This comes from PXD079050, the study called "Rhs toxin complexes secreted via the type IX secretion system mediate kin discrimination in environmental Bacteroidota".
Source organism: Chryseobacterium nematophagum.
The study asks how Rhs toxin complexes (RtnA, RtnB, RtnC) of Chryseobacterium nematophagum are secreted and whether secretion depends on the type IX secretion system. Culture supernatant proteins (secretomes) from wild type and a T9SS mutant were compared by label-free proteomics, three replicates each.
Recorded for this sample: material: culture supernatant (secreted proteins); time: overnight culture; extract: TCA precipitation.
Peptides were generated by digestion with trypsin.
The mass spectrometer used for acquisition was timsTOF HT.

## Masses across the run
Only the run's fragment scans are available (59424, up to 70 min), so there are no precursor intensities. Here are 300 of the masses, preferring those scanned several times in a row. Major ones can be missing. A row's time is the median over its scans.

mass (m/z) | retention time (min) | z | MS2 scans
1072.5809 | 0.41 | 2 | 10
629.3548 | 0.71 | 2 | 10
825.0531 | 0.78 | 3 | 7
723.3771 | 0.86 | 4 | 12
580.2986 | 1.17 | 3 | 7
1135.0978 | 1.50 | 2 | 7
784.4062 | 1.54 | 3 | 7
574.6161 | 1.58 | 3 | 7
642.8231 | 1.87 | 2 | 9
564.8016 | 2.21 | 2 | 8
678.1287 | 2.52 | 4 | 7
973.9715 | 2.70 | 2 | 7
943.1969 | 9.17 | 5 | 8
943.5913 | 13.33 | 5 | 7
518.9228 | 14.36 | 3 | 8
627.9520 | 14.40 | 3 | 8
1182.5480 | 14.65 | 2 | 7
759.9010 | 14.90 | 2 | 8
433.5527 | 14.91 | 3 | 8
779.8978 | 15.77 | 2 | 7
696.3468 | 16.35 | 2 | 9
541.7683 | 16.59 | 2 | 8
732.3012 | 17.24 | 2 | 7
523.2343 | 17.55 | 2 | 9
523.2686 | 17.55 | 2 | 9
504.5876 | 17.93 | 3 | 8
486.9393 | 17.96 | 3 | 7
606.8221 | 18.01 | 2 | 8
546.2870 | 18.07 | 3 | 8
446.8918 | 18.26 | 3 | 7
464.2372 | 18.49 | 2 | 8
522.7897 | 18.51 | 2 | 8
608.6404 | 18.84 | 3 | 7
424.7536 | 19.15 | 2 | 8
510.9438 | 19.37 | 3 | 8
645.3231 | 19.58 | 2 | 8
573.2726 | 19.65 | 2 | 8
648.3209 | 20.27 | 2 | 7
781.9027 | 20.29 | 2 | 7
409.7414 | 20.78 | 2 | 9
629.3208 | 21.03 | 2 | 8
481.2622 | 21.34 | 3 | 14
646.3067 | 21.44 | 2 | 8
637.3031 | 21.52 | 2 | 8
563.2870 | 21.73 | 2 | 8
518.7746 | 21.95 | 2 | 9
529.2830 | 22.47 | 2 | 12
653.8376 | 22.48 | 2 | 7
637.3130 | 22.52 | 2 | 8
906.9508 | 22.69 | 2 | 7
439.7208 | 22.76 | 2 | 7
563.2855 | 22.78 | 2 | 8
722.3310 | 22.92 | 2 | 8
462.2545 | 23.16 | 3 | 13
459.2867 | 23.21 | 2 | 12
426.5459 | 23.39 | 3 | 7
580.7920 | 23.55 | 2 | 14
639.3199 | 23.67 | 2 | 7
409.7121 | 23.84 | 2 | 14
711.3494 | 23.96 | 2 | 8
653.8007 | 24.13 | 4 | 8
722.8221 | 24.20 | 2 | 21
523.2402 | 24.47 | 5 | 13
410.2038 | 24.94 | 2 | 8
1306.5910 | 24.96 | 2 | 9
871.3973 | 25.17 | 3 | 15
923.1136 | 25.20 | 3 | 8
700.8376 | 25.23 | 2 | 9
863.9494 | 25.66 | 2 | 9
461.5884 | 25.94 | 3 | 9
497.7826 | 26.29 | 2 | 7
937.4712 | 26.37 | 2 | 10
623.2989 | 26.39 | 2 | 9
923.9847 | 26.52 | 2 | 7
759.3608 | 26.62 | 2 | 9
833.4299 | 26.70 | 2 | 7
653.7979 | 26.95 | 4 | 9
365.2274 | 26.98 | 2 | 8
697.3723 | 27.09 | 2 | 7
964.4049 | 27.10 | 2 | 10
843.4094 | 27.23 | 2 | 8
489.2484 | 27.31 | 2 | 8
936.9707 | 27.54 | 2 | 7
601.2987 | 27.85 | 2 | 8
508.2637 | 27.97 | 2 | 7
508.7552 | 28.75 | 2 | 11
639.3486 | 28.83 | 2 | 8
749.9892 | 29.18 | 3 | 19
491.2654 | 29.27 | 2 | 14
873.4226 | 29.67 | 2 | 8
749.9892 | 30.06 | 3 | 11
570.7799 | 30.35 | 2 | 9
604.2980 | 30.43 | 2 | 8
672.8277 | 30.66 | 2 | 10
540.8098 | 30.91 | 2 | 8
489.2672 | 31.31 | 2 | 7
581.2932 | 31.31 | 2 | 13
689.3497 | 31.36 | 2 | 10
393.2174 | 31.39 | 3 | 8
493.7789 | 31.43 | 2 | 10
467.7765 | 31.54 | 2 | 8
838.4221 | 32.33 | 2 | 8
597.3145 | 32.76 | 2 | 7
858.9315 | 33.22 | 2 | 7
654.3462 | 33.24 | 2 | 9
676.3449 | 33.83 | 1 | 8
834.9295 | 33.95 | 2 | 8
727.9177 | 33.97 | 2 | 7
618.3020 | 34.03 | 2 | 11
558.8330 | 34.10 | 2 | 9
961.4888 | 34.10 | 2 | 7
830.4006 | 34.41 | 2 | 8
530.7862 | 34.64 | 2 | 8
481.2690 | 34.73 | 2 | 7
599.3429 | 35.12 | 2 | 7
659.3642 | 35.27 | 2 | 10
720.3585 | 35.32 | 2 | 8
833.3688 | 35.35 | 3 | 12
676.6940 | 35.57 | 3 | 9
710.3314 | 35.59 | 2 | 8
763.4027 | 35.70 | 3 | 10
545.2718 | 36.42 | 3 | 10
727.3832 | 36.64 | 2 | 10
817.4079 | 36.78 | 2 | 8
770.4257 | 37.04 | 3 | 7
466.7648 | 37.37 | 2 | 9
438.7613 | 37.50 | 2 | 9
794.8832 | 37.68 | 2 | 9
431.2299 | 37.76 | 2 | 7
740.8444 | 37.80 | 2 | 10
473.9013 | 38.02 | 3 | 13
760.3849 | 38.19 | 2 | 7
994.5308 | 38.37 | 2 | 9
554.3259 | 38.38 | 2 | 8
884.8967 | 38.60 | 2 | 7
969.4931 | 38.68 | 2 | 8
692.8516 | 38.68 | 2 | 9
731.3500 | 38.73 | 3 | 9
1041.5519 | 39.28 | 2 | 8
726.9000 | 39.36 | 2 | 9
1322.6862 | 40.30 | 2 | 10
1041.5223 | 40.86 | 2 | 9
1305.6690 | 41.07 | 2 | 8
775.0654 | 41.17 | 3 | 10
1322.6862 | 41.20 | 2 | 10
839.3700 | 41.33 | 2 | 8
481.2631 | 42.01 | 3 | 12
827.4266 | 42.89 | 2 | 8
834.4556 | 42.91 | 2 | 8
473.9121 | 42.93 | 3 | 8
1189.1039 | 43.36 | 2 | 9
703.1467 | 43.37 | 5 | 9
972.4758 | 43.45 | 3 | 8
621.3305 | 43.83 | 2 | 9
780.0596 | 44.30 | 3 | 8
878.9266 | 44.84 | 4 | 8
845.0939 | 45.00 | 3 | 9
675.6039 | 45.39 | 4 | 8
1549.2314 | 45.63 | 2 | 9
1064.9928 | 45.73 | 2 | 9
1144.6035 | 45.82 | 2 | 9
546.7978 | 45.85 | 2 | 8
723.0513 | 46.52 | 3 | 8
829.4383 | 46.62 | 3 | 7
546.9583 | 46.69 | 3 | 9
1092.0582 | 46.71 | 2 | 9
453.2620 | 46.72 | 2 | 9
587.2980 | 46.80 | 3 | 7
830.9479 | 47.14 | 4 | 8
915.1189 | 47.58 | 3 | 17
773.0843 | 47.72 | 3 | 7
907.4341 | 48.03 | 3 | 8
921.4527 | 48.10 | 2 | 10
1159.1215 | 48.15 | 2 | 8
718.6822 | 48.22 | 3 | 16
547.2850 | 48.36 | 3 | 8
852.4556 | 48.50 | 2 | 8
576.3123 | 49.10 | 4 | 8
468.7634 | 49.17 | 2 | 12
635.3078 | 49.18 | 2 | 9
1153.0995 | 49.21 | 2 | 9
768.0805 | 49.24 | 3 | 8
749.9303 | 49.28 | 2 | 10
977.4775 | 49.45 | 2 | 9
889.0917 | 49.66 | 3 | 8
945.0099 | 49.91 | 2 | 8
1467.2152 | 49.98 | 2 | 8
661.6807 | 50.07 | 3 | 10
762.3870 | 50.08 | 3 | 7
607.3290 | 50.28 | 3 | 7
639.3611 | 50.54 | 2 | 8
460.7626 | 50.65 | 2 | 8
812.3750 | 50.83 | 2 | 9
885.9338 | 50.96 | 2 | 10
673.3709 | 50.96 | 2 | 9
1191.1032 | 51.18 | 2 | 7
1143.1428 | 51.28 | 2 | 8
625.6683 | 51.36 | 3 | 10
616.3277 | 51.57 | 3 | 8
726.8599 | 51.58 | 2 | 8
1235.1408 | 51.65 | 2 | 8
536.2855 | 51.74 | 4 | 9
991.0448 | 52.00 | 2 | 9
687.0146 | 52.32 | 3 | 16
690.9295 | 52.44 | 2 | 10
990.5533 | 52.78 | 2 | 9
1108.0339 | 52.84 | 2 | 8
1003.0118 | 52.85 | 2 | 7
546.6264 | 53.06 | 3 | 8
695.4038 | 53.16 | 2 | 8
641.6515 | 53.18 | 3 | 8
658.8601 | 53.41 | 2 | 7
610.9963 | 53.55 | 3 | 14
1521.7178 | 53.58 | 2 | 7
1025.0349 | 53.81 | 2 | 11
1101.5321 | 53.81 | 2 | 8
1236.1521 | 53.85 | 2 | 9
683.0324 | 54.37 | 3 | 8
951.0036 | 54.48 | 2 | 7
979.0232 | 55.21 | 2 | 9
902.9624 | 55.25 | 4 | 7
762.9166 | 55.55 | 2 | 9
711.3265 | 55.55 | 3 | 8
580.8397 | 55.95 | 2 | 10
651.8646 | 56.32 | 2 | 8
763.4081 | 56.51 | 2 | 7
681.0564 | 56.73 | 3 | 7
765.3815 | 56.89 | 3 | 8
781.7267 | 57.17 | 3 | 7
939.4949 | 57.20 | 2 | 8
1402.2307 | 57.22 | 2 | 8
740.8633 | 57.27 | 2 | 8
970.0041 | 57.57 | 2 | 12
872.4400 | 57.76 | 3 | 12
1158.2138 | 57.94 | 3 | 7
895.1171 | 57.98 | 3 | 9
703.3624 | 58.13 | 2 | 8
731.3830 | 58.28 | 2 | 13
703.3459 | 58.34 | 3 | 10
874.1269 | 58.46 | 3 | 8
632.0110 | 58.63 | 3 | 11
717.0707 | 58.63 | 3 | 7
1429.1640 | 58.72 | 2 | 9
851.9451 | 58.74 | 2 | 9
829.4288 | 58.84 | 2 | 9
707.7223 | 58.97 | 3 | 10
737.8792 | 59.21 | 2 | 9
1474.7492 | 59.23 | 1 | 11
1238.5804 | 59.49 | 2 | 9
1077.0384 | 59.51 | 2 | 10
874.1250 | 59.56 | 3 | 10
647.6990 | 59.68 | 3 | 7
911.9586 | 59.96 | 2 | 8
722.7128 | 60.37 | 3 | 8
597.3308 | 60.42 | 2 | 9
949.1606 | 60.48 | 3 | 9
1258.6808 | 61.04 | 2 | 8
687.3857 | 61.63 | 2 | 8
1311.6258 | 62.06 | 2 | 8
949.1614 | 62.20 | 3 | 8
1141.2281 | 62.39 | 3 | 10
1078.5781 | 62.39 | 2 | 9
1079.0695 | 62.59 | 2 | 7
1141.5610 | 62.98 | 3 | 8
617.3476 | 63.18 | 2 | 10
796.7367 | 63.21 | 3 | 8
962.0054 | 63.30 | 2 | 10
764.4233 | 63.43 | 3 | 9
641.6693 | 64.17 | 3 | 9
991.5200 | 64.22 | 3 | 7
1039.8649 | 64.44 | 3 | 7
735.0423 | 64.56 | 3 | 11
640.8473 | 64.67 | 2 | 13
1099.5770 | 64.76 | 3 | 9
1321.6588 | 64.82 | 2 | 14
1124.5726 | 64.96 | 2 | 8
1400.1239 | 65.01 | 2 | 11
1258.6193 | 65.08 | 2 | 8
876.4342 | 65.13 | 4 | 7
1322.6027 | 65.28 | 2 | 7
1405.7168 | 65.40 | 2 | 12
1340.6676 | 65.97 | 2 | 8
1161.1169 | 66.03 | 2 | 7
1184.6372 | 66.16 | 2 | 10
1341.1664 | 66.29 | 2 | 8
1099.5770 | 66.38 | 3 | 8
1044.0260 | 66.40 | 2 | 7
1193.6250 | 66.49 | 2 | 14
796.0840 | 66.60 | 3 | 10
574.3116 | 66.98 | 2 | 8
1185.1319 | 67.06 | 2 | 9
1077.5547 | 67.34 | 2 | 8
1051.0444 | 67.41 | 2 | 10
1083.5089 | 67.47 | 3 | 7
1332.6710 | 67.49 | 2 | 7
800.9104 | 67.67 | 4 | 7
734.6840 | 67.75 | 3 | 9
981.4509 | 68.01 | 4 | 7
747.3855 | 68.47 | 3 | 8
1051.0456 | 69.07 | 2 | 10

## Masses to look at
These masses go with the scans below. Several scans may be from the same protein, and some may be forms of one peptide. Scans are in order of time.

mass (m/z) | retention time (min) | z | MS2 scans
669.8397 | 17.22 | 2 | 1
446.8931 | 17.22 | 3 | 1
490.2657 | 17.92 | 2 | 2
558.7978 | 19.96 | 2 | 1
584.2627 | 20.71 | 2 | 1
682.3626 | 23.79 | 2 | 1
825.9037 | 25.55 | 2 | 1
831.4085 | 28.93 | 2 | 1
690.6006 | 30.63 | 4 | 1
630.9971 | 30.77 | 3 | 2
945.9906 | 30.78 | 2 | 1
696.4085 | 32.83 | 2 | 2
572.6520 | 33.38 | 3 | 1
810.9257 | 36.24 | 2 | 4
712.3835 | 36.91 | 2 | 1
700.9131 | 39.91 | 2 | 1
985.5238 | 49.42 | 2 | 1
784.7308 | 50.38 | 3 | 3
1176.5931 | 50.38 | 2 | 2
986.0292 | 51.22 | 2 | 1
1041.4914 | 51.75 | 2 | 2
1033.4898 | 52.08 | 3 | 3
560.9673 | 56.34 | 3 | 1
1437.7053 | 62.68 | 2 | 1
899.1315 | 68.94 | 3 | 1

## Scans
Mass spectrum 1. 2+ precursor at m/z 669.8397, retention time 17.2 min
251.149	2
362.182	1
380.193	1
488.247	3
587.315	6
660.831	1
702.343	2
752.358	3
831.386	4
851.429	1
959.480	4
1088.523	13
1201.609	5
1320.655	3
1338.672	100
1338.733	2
Rank 1: YLPGGDVEYIGR, good / YLPGGVDEYIGR, speculative
Explained peaks (first sequence): 488.247 [b5], 660.831 [p-H2O 2+], 702.343 [b7], 831.386 [b8], 851.429 [y7], 1338.672 [p]

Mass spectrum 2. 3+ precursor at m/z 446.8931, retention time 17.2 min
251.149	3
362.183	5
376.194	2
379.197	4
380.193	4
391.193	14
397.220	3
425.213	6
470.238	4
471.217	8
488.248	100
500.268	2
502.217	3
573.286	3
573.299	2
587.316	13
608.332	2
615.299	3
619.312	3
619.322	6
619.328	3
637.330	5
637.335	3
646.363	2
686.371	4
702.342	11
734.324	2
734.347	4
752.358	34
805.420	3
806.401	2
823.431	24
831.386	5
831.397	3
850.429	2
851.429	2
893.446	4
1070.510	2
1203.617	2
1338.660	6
Rank 1: YLPGGVDEYIGR, tentative / YLPGGDVEYIGR, speculative
Explained peaks (first sequence): 470.238 [b5-H2O], 488.248 [b5], 587.316 [b6], 619.322 [y5-H2O], 637.330 [y5], 702.342 [b7], 734.347 [y6-H2O], 752.358 [y6], 831.386 [b8], 851.429 [y7], 1338.660 [p]

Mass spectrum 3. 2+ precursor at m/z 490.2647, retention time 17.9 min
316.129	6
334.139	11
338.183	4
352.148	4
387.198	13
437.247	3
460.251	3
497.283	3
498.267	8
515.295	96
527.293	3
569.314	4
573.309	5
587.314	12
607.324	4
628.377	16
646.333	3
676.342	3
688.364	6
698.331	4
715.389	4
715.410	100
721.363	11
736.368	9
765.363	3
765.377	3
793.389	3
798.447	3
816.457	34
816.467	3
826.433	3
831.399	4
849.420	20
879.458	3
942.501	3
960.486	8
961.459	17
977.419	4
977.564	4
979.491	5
Rank 1: YTSIPDRK, firm
Explained peaks: 334.139 [b3-H2O], 352.148 [b3], 497.283 [y4-H2O], 498.267 [y4-NH3], 515.295 [y4], 628.377 [y5], 715.410 [y6], 798.447 [y7-H2O], 816.457 [y7]

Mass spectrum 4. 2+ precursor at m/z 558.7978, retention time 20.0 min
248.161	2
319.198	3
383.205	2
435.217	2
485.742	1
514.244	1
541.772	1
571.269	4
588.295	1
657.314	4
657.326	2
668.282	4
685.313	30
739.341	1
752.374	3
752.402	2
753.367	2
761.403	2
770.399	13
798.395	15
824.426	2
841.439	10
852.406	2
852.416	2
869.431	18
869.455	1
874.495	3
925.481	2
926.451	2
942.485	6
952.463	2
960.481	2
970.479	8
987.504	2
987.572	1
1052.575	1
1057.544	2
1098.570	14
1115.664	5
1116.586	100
Rank 1: RPEMGNIATK, firm
Explained peaks: 248.161 [y2], 319.198 [y3], 383.205 [b3], 435.217 [b8 2+], 485.742 [b9 2+], 514.244 [b4], 571.269 [b5], 657.314 [a6], 668.282 [b6-NH3], 685.313 [b6], 770.399 [a7], 798.395 [b7], 841.439 [a8], 852.406 [b8-NH3], 869.431 [b8], 942.485 [a9], 952.463 [b9-H2O], 960.481 [y9], 970.479 [b9], 1116.586 [p]

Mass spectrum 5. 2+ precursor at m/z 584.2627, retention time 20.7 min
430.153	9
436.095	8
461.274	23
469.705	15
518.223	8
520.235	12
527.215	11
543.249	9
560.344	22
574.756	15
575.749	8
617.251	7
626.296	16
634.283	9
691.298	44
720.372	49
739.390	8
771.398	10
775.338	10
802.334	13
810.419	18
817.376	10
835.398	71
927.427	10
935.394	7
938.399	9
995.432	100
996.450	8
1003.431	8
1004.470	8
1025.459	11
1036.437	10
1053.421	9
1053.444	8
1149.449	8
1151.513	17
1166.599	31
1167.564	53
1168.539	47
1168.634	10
Rank 1: ATC[Carbamidomethyl]DC[Carbamidomethyl]VNSIK, firm
Explained peaks: 436.095 [internal C[Carbamidomethyl]DC[Carbamidomethyl]], 461.274 [y4], 560.344 [y5], 575.749 [p-NH3 2+], 720.372 [y6], 835.398 [y7], 995.432 [y8]

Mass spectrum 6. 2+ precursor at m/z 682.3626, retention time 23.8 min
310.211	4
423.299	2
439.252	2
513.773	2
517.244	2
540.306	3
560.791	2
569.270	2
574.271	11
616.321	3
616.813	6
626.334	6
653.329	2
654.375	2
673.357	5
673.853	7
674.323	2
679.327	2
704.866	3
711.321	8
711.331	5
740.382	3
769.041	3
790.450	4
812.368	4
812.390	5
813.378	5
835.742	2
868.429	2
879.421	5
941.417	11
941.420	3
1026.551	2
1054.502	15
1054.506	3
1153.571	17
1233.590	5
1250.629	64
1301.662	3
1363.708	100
Rank 1: IPVLETHGNNNR, firm
Explained peaks: 310.211 [b3], 423.299 [b4], 439.252 [internal PVLE], 517.244 [y4], 540.306 [internal PVLET], 574.271 [y5], 616.813 [y11-H2O 2+], 673.357 [p-H2O 2+], 673.853 [p-NH3 2+], 711.331 [y6], 790.450 [b7], 812.368 [y7], 941.417 [y8], 1054.502 [y9], 1153.571 [y10], 1233.590 [y11-NH3], 1250.629 [y11], 1363.708 [p]

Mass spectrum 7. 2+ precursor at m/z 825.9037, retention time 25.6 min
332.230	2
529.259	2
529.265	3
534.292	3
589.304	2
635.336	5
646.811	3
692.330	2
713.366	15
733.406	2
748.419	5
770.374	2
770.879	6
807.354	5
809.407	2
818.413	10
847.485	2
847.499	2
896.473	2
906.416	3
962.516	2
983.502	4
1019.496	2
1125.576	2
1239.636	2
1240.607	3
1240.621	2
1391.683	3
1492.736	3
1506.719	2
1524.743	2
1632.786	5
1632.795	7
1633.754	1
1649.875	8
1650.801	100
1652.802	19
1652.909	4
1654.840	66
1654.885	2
Rank 1: GTTVDGHSYIASSVEK, good
Explained peaks: 589.304 [y11 2+], 646.811 [y12 2+], 733.406 [y7], 896.473 [y8], 983.502 [y9], 1391.683 [y13], 1492.736 [y14], 1650.801 [p]

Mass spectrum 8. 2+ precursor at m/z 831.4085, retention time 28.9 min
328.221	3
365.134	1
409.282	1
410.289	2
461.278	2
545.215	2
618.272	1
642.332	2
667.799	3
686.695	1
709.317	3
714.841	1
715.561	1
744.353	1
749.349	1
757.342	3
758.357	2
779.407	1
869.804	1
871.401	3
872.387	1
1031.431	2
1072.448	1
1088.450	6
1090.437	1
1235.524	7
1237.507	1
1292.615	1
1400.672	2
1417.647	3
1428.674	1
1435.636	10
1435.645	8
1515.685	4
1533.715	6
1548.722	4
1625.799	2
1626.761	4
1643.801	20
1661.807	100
Rank 1: LITVFGC[Carbamidomethyl]GGDRDHSK, firm
Explained peaks: 328.221 [b3], 409.282 [b4-H2O], 461.278 [internal ITVF], 618.272 [y11 2+], 642.332 [y5], 667.799 [y12 2+], 709.317 [y13-H2O 2+], 714.841 [b13 2+], 749.349 [b14-H2O 2+], 758.357 [b14 2+], 871.401 [y8], 1031.431 [y9], 1088.450 [y10], 1235.524 [y11], 1400.672 [a13], 1417.647 [y13-H2O], 1428.674 [b13], 1435.636 [y13], 1515.685 [b14], 1548.722 [y14], 1661.807 [p]

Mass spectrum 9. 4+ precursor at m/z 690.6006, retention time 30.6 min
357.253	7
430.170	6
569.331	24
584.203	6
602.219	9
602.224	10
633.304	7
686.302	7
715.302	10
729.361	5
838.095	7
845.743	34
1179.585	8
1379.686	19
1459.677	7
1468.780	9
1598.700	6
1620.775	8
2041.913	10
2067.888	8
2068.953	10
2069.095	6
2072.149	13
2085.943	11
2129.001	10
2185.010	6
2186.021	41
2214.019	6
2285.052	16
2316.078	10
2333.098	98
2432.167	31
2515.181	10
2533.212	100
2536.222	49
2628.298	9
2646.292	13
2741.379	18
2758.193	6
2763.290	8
Relative to scan 8, the neutral mass is about 1097.57 Da heavier. Shifted by that mass: scan 8's y9 to 2129.001 (y19 here), y10 to 2186.021 (y20 here), y11 to 2333.098 (y21 here), y13 to 2533.212 (y23 here), y14 to 2646.292 (y24 here).
Rank 1: LITVFGC[Carbamidomethyl]GGDRDHSKRPEMGNIATK, good
Explained peaks: 1468.780 [y13], 2129.001 [y19], 2186.021 [y20], 2316.078 [y21-NH3], 2333.098 [y21], 2432.167 [y22], 2515.181 [y23-H2O], 2533.212 [y23], 2628.298 [y24-H2O], 2646.292 [y24]

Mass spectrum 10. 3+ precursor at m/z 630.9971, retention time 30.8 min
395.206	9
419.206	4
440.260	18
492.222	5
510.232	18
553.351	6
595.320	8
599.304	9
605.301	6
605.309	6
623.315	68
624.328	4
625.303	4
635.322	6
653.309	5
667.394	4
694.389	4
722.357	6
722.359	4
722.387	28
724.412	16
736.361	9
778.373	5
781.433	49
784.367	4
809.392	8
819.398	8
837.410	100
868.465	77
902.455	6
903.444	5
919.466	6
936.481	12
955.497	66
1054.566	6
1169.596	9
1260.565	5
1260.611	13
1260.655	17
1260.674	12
Rank 1: THGVDLVDVSSGGNIHGVK, firm
Explained peaks: 395.206 [b4], 419.206 [b8 2+], 440.260 [y4], 492.222 [b5-H2O], 510.232 [b5], 553.351 [y5], 595.320 [a6], 605.301 [b6-H2O], 623.315 [b6], 667.394 [y6], 694.389 [a7], 722.387 [b7], 724.412 [y7], 781.433 [y8], 819.398 [b8-H2O], 837.410 [b8], 868.465 [y9], 936.481 [b9], 955.497 [y10], 1054.566 [y11], 1169.596 [y12]

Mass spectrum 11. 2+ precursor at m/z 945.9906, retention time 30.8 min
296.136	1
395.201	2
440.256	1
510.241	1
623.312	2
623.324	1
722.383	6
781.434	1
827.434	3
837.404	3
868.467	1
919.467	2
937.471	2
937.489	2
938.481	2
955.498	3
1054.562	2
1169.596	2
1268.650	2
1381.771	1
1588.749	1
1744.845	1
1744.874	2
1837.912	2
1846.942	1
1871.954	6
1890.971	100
The same neutral mass as scan 10, at another charge and at about the same time. Recurring here: scan 10's b7, b8, y4, y8, y9, y10, y11 and y12.
Rank 1: THGVDLVDVSSGGNIHGVK, firm
Explained peaks: 296.136 [b3], 395.201 [b4], 440.256 [y4], 510.241 [b5], 623.312 [b6], 722.383 [b7], 781.434 [y8], 837.404 [b8], 868.467 [y9], 937.471 [p-NH3 2+], 937.489 [y10-H2O], 938.481 [y10-NH3], 955.498 [y10], 1054.562 [y11], 1169.596 [y12], 1268.650 [y13], 1381.771 [y14], 1588.749 [b16], 1744.874 [b18], 1890.971 [p]

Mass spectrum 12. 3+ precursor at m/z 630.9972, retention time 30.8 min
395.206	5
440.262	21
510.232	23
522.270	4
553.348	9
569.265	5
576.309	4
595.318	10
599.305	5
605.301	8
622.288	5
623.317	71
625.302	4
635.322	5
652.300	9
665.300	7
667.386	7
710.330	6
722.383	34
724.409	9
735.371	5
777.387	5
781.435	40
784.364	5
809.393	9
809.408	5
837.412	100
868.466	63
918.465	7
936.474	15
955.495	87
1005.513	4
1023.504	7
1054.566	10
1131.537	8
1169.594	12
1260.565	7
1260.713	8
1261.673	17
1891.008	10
Same precursor as scan 10 and at about the same time. Recurring here: that scan's y5, y6, y7, y8, y9, y10, y11 and y12.
Rank 1: THGVDLVDVSSGGNIHGVK, firm
Explained peaks: 395.206 [b4], 440.262 [y4], 510.232 [b5], 553.348 [y5], 595.318 [a6], 605.301 [b6-H2O], 623.317 [b6], 667.386 [y6], 722.383 [b7], 724.409 [y7], 781.435 [y8], 837.412 [b8], 868.466 [y9], 918.465 [b9-H2O], 936.474 [b9], 955.495 [y10], 1005.513 [b10-H2O], 1023.504 [b10], 1054.566 [y11], 1169.594 [y12]

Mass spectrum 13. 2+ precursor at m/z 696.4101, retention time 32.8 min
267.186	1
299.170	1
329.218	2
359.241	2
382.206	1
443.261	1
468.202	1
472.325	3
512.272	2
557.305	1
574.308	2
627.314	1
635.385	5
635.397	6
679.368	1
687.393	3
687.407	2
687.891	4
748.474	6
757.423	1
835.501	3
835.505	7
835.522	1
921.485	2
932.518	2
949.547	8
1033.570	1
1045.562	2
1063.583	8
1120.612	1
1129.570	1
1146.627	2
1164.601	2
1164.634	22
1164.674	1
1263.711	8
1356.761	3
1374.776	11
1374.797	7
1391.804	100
Rank 1: KVTNNSLYIAIR, firm
Explained peaks: 329.218 [b3], 359.241 [y3], 443.261 [b4], 472.325 [y4], 557.305 [b5], 574.308 [y10-NH3 2+], 627.314 [b6-NH3], 635.385 [y5], 687.393 [p-H2O 2+], 687.891 [p-NH3 2+], 748.474 [y6], 757.423 [b7], 835.505 [y7], 932.518 [y8-NH3], 949.547 [y8], 1033.570 [b9], 1063.583 [y9], 1146.627 [y10-H2O], 1164.634 [y10], 1263.711 [y11], 1391.804 [p]

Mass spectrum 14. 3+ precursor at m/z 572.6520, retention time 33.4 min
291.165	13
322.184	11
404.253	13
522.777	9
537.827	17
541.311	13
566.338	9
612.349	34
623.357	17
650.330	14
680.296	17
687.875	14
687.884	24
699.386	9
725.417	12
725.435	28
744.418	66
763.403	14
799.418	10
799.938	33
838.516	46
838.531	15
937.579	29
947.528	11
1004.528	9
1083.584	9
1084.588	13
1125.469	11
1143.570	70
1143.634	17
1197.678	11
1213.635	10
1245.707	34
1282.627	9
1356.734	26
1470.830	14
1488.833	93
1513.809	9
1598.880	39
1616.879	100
Rank 1: VELENGHVLIAHISGK, firm
Explained peaks: 291.165 [y3], 404.253 [y4], 537.827 [y10 2+], 541.311 [y5], 566.338 [y11 2+], 612.349 [y6], 623.357 [y12 2+], 687.875 [y13 2+], 725.435 [y7], 744.418 [y14 2+], 799.938 [y15-H2O 2+], 838.516 [y8], 937.579 [y9], 1245.707 [y12], 1356.734 [y13-H2O], 1470.830 [y14-NH3], 1598.880 [y15-H2O], 1616.879 [y15]

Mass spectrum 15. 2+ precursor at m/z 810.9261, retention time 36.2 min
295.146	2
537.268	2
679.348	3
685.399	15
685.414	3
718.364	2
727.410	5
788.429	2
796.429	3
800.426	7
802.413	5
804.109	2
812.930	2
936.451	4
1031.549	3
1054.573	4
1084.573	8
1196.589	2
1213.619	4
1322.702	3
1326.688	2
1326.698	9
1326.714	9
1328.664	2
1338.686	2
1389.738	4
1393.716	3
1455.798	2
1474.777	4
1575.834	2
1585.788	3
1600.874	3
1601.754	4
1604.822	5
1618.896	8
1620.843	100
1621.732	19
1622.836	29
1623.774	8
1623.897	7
Rank 1: FFLEGNIDPNKAQK, good
Explained peaks: 295.146 [b2], 537.268 [b4], 685.399 [y6], 800.426 [y7], 802.413 [p-NH3 2+], 936.451 [b8], 1084.573 [y10], 1196.589 [y11-NH3], 1213.619 [y11], 1326.698 [y12], 1328.664 [b12-H2O], 1620.843 [p]

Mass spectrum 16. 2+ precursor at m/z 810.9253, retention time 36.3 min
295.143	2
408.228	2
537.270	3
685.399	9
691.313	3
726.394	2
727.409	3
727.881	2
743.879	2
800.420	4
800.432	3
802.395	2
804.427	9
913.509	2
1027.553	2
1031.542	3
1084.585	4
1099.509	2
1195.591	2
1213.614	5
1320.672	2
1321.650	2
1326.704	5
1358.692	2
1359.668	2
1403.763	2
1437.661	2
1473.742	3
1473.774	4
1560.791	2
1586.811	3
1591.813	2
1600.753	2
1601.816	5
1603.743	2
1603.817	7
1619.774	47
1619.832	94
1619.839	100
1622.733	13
The same precursor as scan 15 and at about the same time. The peaks in common include that scan's b2, b4, y6, y7, y10, y11 and y12.
Rank 1: FFLEGNIDPNKAQK, good
Explained peaks: 295.143 [b2], 408.228 [b3], 537.270 [b4], 685.399 [y6], 691.313 [b6-NH3], 800.432 [y7], 913.509 [y8], 1027.553 [y9], 1084.585 [y10], 1213.614 [y11], 1326.704 [y12], 1473.774 [y13]

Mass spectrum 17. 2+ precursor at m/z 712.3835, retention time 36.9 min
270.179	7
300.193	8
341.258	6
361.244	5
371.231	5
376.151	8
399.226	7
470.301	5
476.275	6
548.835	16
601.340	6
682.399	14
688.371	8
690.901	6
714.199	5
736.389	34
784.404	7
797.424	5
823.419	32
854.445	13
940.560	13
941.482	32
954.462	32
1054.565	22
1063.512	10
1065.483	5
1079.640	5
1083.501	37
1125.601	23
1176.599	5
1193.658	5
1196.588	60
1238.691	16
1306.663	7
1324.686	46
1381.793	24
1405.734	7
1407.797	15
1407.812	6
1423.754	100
Rank 1: VKLEMSPYDLTK, firm
Explained peaks: 341.258 [b3], 361.244 [y3], 371.231 [internal KLE], 376.151 [internal PYD], 470.301 [b4], 476.275 [y4], 601.340 [b5], 688.371 [b6], 736.389 [y6], 823.419 [y7], 954.462 [y8], 1063.512 [b9], 1065.483 [y9-H2O], 1083.501 [y9], 1176.599 [b10], 1196.588 [y10], 1306.663 [y11-H2O], 1324.686 [y11], 1423.754 [p]

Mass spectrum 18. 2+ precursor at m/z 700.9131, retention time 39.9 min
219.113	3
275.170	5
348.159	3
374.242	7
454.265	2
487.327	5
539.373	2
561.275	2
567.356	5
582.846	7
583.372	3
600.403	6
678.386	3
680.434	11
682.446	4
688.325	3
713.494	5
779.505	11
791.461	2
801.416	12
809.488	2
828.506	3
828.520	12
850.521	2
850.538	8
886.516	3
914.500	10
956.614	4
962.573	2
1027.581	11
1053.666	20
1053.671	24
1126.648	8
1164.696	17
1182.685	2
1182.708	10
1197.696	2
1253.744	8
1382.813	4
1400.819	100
Rank 1: FAEPKDIILVAGK, firm
Explained peaks: 219.113 [b2], 275.170 [y3], 348.159 [b3], 374.242 [y4], 454.265 [internal PKDI], 487.327 [y5], 582.846 [y11-H2O 2+], 583.372 [y6-NH3], 600.403 [y6], 680.434 [internal PKDIIL], 688.325 [b6], 713.494 [y7], 801.416 [b7], 828.520 [y8], 914.500 [b8], 956.614 [y9], 1027.581 [b9], 1053.666 [y10], 1126.648 [b10], 1164.696 [y11-H2O], 1182.708 [y11], 1197.696 [b11], 1253.744 [y12], 1400.819 [p]

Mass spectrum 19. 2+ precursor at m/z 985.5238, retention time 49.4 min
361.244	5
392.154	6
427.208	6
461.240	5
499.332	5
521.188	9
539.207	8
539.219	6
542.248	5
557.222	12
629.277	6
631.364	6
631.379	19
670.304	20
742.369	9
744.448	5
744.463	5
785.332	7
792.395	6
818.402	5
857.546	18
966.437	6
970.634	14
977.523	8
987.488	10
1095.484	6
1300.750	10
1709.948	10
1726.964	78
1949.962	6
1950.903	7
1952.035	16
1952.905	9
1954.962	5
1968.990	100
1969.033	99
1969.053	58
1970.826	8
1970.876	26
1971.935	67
Rank 1: ENPSEIDSQLLINGVITK, firm
Explained peaks: 361.244 [y3], 539.207 [b5-H2O], 542.248 [internal PSEID], 557.222 [b5], 629.277 [internal PSEIDS], 631.379 [y6], 670.304 [b6], 744.463 [y7], 785.332 [b7], 857.546 [y8], 970.634 [y9], 1300.750 [y12], 1709.948 [y16-NH3], 1726.964 [y16]

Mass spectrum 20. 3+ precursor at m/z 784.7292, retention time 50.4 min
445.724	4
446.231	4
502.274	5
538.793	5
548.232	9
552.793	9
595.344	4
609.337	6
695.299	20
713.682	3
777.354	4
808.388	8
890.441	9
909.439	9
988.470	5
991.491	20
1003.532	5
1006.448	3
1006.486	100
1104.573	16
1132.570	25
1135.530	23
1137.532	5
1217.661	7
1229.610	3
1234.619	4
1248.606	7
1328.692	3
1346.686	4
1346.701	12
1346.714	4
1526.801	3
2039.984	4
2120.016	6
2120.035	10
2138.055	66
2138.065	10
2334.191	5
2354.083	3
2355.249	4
Rank 1: LTPLKDC[Carbamidomethyl]YIIEPTIFEDER, firm
Explained peaks: 548.232 [y4], 552.793 [b9 2+], 609.337 [b10 2+], 695.299 [y5], 808.388 [y6], 909.439 [y7], 988.470 [y8-H2O], 991.491 [b8], 1006.486 [y8], 1104.573 [b9], 1135.530 [y9], 1217.661 [b10], 1248.606 [y10], 1328.692 [b11-H2O], 1346.701 [b11], 1526.801 [b13-H2O], 2120.035 [y17-H2O], 2138.055 [y17]

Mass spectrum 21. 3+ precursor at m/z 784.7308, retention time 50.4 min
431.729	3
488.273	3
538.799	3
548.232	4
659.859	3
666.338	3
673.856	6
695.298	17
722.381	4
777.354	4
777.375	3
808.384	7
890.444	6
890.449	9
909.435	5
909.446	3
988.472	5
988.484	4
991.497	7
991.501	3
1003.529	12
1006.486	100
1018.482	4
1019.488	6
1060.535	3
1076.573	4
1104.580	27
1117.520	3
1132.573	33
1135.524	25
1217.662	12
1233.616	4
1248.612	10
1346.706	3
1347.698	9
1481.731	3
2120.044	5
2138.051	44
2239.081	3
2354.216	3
The same precursor as scan 20 and at about the same time. The peaks in common include that scan's y4, y5, y6, y7, y8, y9, y10 and y17.
Rank 1: LTPLKDC[Carbamidomethyl]YIIEPTIFEDER, firm
Explained peaks: 548.232 [y4], 673.856 [b11 2+], 695.298 [y5], 722.381 [b12 2+], 808.384 [y6], 909.435 [y7], 988.472 [y8-H2O], 991.497 [b8], 1006.486 [y8], 1104.580 [b9], 1117.520 [y9-H2O], 1135.524 [y9], 1217.662 [b10], 1248.612 [y10], 1346.706 [b11], 2120.044 [y17-H2O], 2138.051 [y17], 2239.081 [y18]

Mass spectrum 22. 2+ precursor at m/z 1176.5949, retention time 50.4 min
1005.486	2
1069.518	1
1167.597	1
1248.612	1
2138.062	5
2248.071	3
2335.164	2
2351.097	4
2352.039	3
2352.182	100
Rank 1: LTPLKDC[Carbamidomethyl]YIIEPTIFEDER, tentative
Explained peaks: 1069.518 [y17 2+], 1167.597 [p-H2O 2+], 1248.612 [y10], 2138.062 [y17], 2352.182 [p]

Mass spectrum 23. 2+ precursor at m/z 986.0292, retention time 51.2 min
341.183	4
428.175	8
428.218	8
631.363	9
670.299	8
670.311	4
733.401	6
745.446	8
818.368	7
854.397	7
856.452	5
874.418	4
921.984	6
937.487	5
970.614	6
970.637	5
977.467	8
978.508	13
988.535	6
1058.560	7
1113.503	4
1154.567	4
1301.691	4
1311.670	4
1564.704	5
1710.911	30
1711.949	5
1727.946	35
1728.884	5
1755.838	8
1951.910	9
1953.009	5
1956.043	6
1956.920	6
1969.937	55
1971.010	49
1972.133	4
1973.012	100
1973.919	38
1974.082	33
Rank 1: ENPSEIDSQLLIN[Deamidated]GVITK, tentative
Explained peaks: 428.175 [b4], 670.299 [b6], 745.446 [y7], 1113.503 [b10], 1710.911 [y16-NH3], 1727.946 [y16]

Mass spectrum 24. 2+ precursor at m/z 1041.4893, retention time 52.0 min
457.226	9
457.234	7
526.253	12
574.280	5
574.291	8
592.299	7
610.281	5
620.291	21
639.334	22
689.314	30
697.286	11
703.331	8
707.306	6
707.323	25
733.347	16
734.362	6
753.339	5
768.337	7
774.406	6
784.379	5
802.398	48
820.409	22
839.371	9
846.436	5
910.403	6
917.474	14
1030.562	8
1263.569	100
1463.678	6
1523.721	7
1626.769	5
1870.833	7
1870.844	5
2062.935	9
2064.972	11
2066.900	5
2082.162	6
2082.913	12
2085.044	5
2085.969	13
Rank 1: FFDDLDNNAIAITNIDDR, tentative
Explained peaks: 733.347 [y6], 846.436 [y7], 917.474 [y8], 1030.562 [y9]
Looks chimeric with: EVDIYSIPEGWM[Oxidation]GLDAGSK (2+, m/z 1041.99): 457.226 [b4], 620.291 [b5], 707.323 [b6], 820.409 [b7], 1263.569 [y12], 1463.678 [y14]

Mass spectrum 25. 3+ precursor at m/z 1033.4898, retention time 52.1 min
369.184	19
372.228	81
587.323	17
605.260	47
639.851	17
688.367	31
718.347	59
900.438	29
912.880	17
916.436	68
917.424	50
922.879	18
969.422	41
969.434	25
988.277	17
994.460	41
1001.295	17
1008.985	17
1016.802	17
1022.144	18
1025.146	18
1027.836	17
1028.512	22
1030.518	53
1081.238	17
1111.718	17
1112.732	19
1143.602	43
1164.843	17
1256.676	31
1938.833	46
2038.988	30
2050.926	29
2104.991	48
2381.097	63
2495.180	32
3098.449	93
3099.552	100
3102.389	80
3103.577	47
Rank 1: INDDFLFEC[Carbamidomethyl]TNSQGNSILLDNTSQPGAK, good
Explained peaks: 372.228 [y4], 587.323 [y6], 605.260 [b5], 688.367 [y7], 718.347 [b6], 917.424 [y9], 994.460 [b8], 1030.518 [y10], 1143.602 [y11], 1256.676 [y12], 1938.833 [b17-NH3], 2050.926 [b18-H2O], 2104.991 [y20], 2381.097 [y22], 3098.449 [p]

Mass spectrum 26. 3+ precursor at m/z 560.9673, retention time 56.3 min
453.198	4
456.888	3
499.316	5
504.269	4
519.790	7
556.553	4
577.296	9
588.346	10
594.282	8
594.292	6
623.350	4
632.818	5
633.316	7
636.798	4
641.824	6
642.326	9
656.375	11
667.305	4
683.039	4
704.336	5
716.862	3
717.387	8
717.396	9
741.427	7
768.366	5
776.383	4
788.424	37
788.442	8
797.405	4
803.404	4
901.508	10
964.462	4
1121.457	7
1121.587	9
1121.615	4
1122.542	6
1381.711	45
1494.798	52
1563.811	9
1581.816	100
Rank 1: unidentified

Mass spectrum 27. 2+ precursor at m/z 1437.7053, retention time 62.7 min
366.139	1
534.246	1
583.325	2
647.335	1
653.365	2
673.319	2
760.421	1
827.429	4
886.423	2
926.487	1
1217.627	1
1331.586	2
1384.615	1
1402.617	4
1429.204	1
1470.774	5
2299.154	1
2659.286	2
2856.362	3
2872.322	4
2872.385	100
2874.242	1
Rank 1: no reliable match

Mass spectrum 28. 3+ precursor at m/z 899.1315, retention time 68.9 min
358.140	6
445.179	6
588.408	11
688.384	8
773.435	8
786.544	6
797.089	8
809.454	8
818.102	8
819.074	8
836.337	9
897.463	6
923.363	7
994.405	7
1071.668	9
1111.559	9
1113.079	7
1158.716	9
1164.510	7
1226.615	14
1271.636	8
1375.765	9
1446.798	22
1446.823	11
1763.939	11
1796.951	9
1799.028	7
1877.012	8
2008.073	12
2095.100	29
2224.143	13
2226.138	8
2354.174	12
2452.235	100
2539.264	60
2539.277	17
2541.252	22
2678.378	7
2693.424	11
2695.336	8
Rank 1: GVSPMESMLM[Oxidation]AVAGC[Carbamidomethyl]SGIDVVSILKK, good / GVSPMESM[Oxidation]LMAVAGC[Carbamidomethyl]SGIDVVSILKK, speculative
Explained peaks (first sequence): 358.140 [internal PME], 445.179 [internal SPME], 588.408 [y5], 688.384 [y13 2+], 773.435 [y15 2+], 786.544 [y7], 1071.668 [y10], 1158.716 [y11], 1226.615 [y23 2+], 1375.765 [y13], 1446.798 [y14], 1763.939 [y17], 1877.012 [y18], 2008.073 [y19], 2095.100 [y20], 2224.143 [y21], 2452.235 [y23], 2539.264 [y24]

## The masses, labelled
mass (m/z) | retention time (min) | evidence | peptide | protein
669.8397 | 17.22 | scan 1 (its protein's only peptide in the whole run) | YLPGGDVEYIGR | Amino acid adenylation domain-containing protein (A0A3M7L8C8) (rests on one peptide)
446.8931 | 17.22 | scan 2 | YLPGGVDEYIGR (only a guess) | -
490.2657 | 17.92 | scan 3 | YTSIPDRK | murE
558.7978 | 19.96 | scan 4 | RPEMGNIATK | murE
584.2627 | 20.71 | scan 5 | ATC[Carbamidomethyl]DC[Carbamidomethyl]VNSIK | Uncharacterized protein (A0A3M7L918)
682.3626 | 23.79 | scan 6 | IPVLETHGNNNR | murE
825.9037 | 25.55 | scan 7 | GTTVDGHSYIASSVEK | murE
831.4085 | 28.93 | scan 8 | LITVFGC[Carbamidomethyl]GGDRDHSK | murE
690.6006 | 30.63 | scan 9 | LITVFGC[Carbamidomethyl]GGDRDHSKRPEMGNIATK | murE
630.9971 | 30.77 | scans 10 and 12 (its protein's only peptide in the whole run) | THGVDLVDVSSGGNIHGVK | namA (rests on one peptide)
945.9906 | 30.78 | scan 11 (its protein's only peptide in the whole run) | THGVDLVDVSSGGNIHGVK | namA (rests on one peptide)
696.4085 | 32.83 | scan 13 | KVTNNSLYIAIR | murE
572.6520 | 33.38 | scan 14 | VELENGHVLIAHISGK | infA
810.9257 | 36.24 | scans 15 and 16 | FFLEGNIDPNKAQK | OsmC family peroxiredoxin (A0A3M7LFE2)
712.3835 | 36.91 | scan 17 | VKLEMSPYDLTK | infA
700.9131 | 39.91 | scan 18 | FAEPKDIILVAGK | murE
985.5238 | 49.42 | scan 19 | ENPSEIDSQLLINGVITK | Uncharacterized protein (A0A3M7L918)
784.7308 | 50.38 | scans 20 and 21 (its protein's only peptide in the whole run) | LTPLKDC[Carbamidomethyl]YIIEPTIFEDER | rfbC (rests on one peptide)
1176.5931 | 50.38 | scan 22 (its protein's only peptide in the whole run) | LTPLKDC[Carbamidomethyl]YIIEPTIFEDER (uncertain) | rfbC, if the peptide is right (rests on one peptide)
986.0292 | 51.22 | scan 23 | ENPSEIDSQLLIN[Deamidated]GVITK (uncertain) | Uncharacterized protein (A0A3M7L918), if the peptide is right
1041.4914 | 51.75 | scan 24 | FFDDLDNNAIAITNIDDR (uncertain) | murE, if the peptide is right
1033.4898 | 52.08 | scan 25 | INDDFLFEC[Carbamidomethyl]TNSQGNSILLDNTSQPGAK | OsmC family peroxiredoxin (A0A3M7LFE2)
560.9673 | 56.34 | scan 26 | unlabelled | -
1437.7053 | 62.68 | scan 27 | unlabelled | -
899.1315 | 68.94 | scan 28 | GVSPMESMLM[Oxidation]AVAGC[Carbamidomethyl]SGIDVVSILKK (site uncertain) | OsmC family peroxiredoxin (A0A3M7LFE2)

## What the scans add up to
- Scans 3, 4, 6, 7, 8, 9, 13 and 18: 8 peptides of UDP-N-acetylmuramoyl-L-alanyl-D-glutamate--2,6-diaminopimelate ligase (murE, A0A3M7LD83). These scans cover residues 10-21, 32-59, 368-392, 428-435 and 444-456 of its 486 residues. Scan 24 may belong here too.
- Scans 5 and 19: 2 peptides of Uncharacterized protein (D1632_12965, A0A3M7L918). These scans cover residues 29-38 and 112-129 of its 203 residues. Scan 23 may belong here too.
- Scans 14 and 17: 2 peptides of Translation initiation factor IF-1 (infA, A0A3M7TCD8). These scans cover residues 24-39 and 53-64 of its 71 residues.
- Scans 15, 16, 25 and 28: 3 peptides of OsmC family peroxiredoxin (D1632_04230, A0A3M7LFE2). These scans cover residues 8-61 and 93-106 of its 139 residues.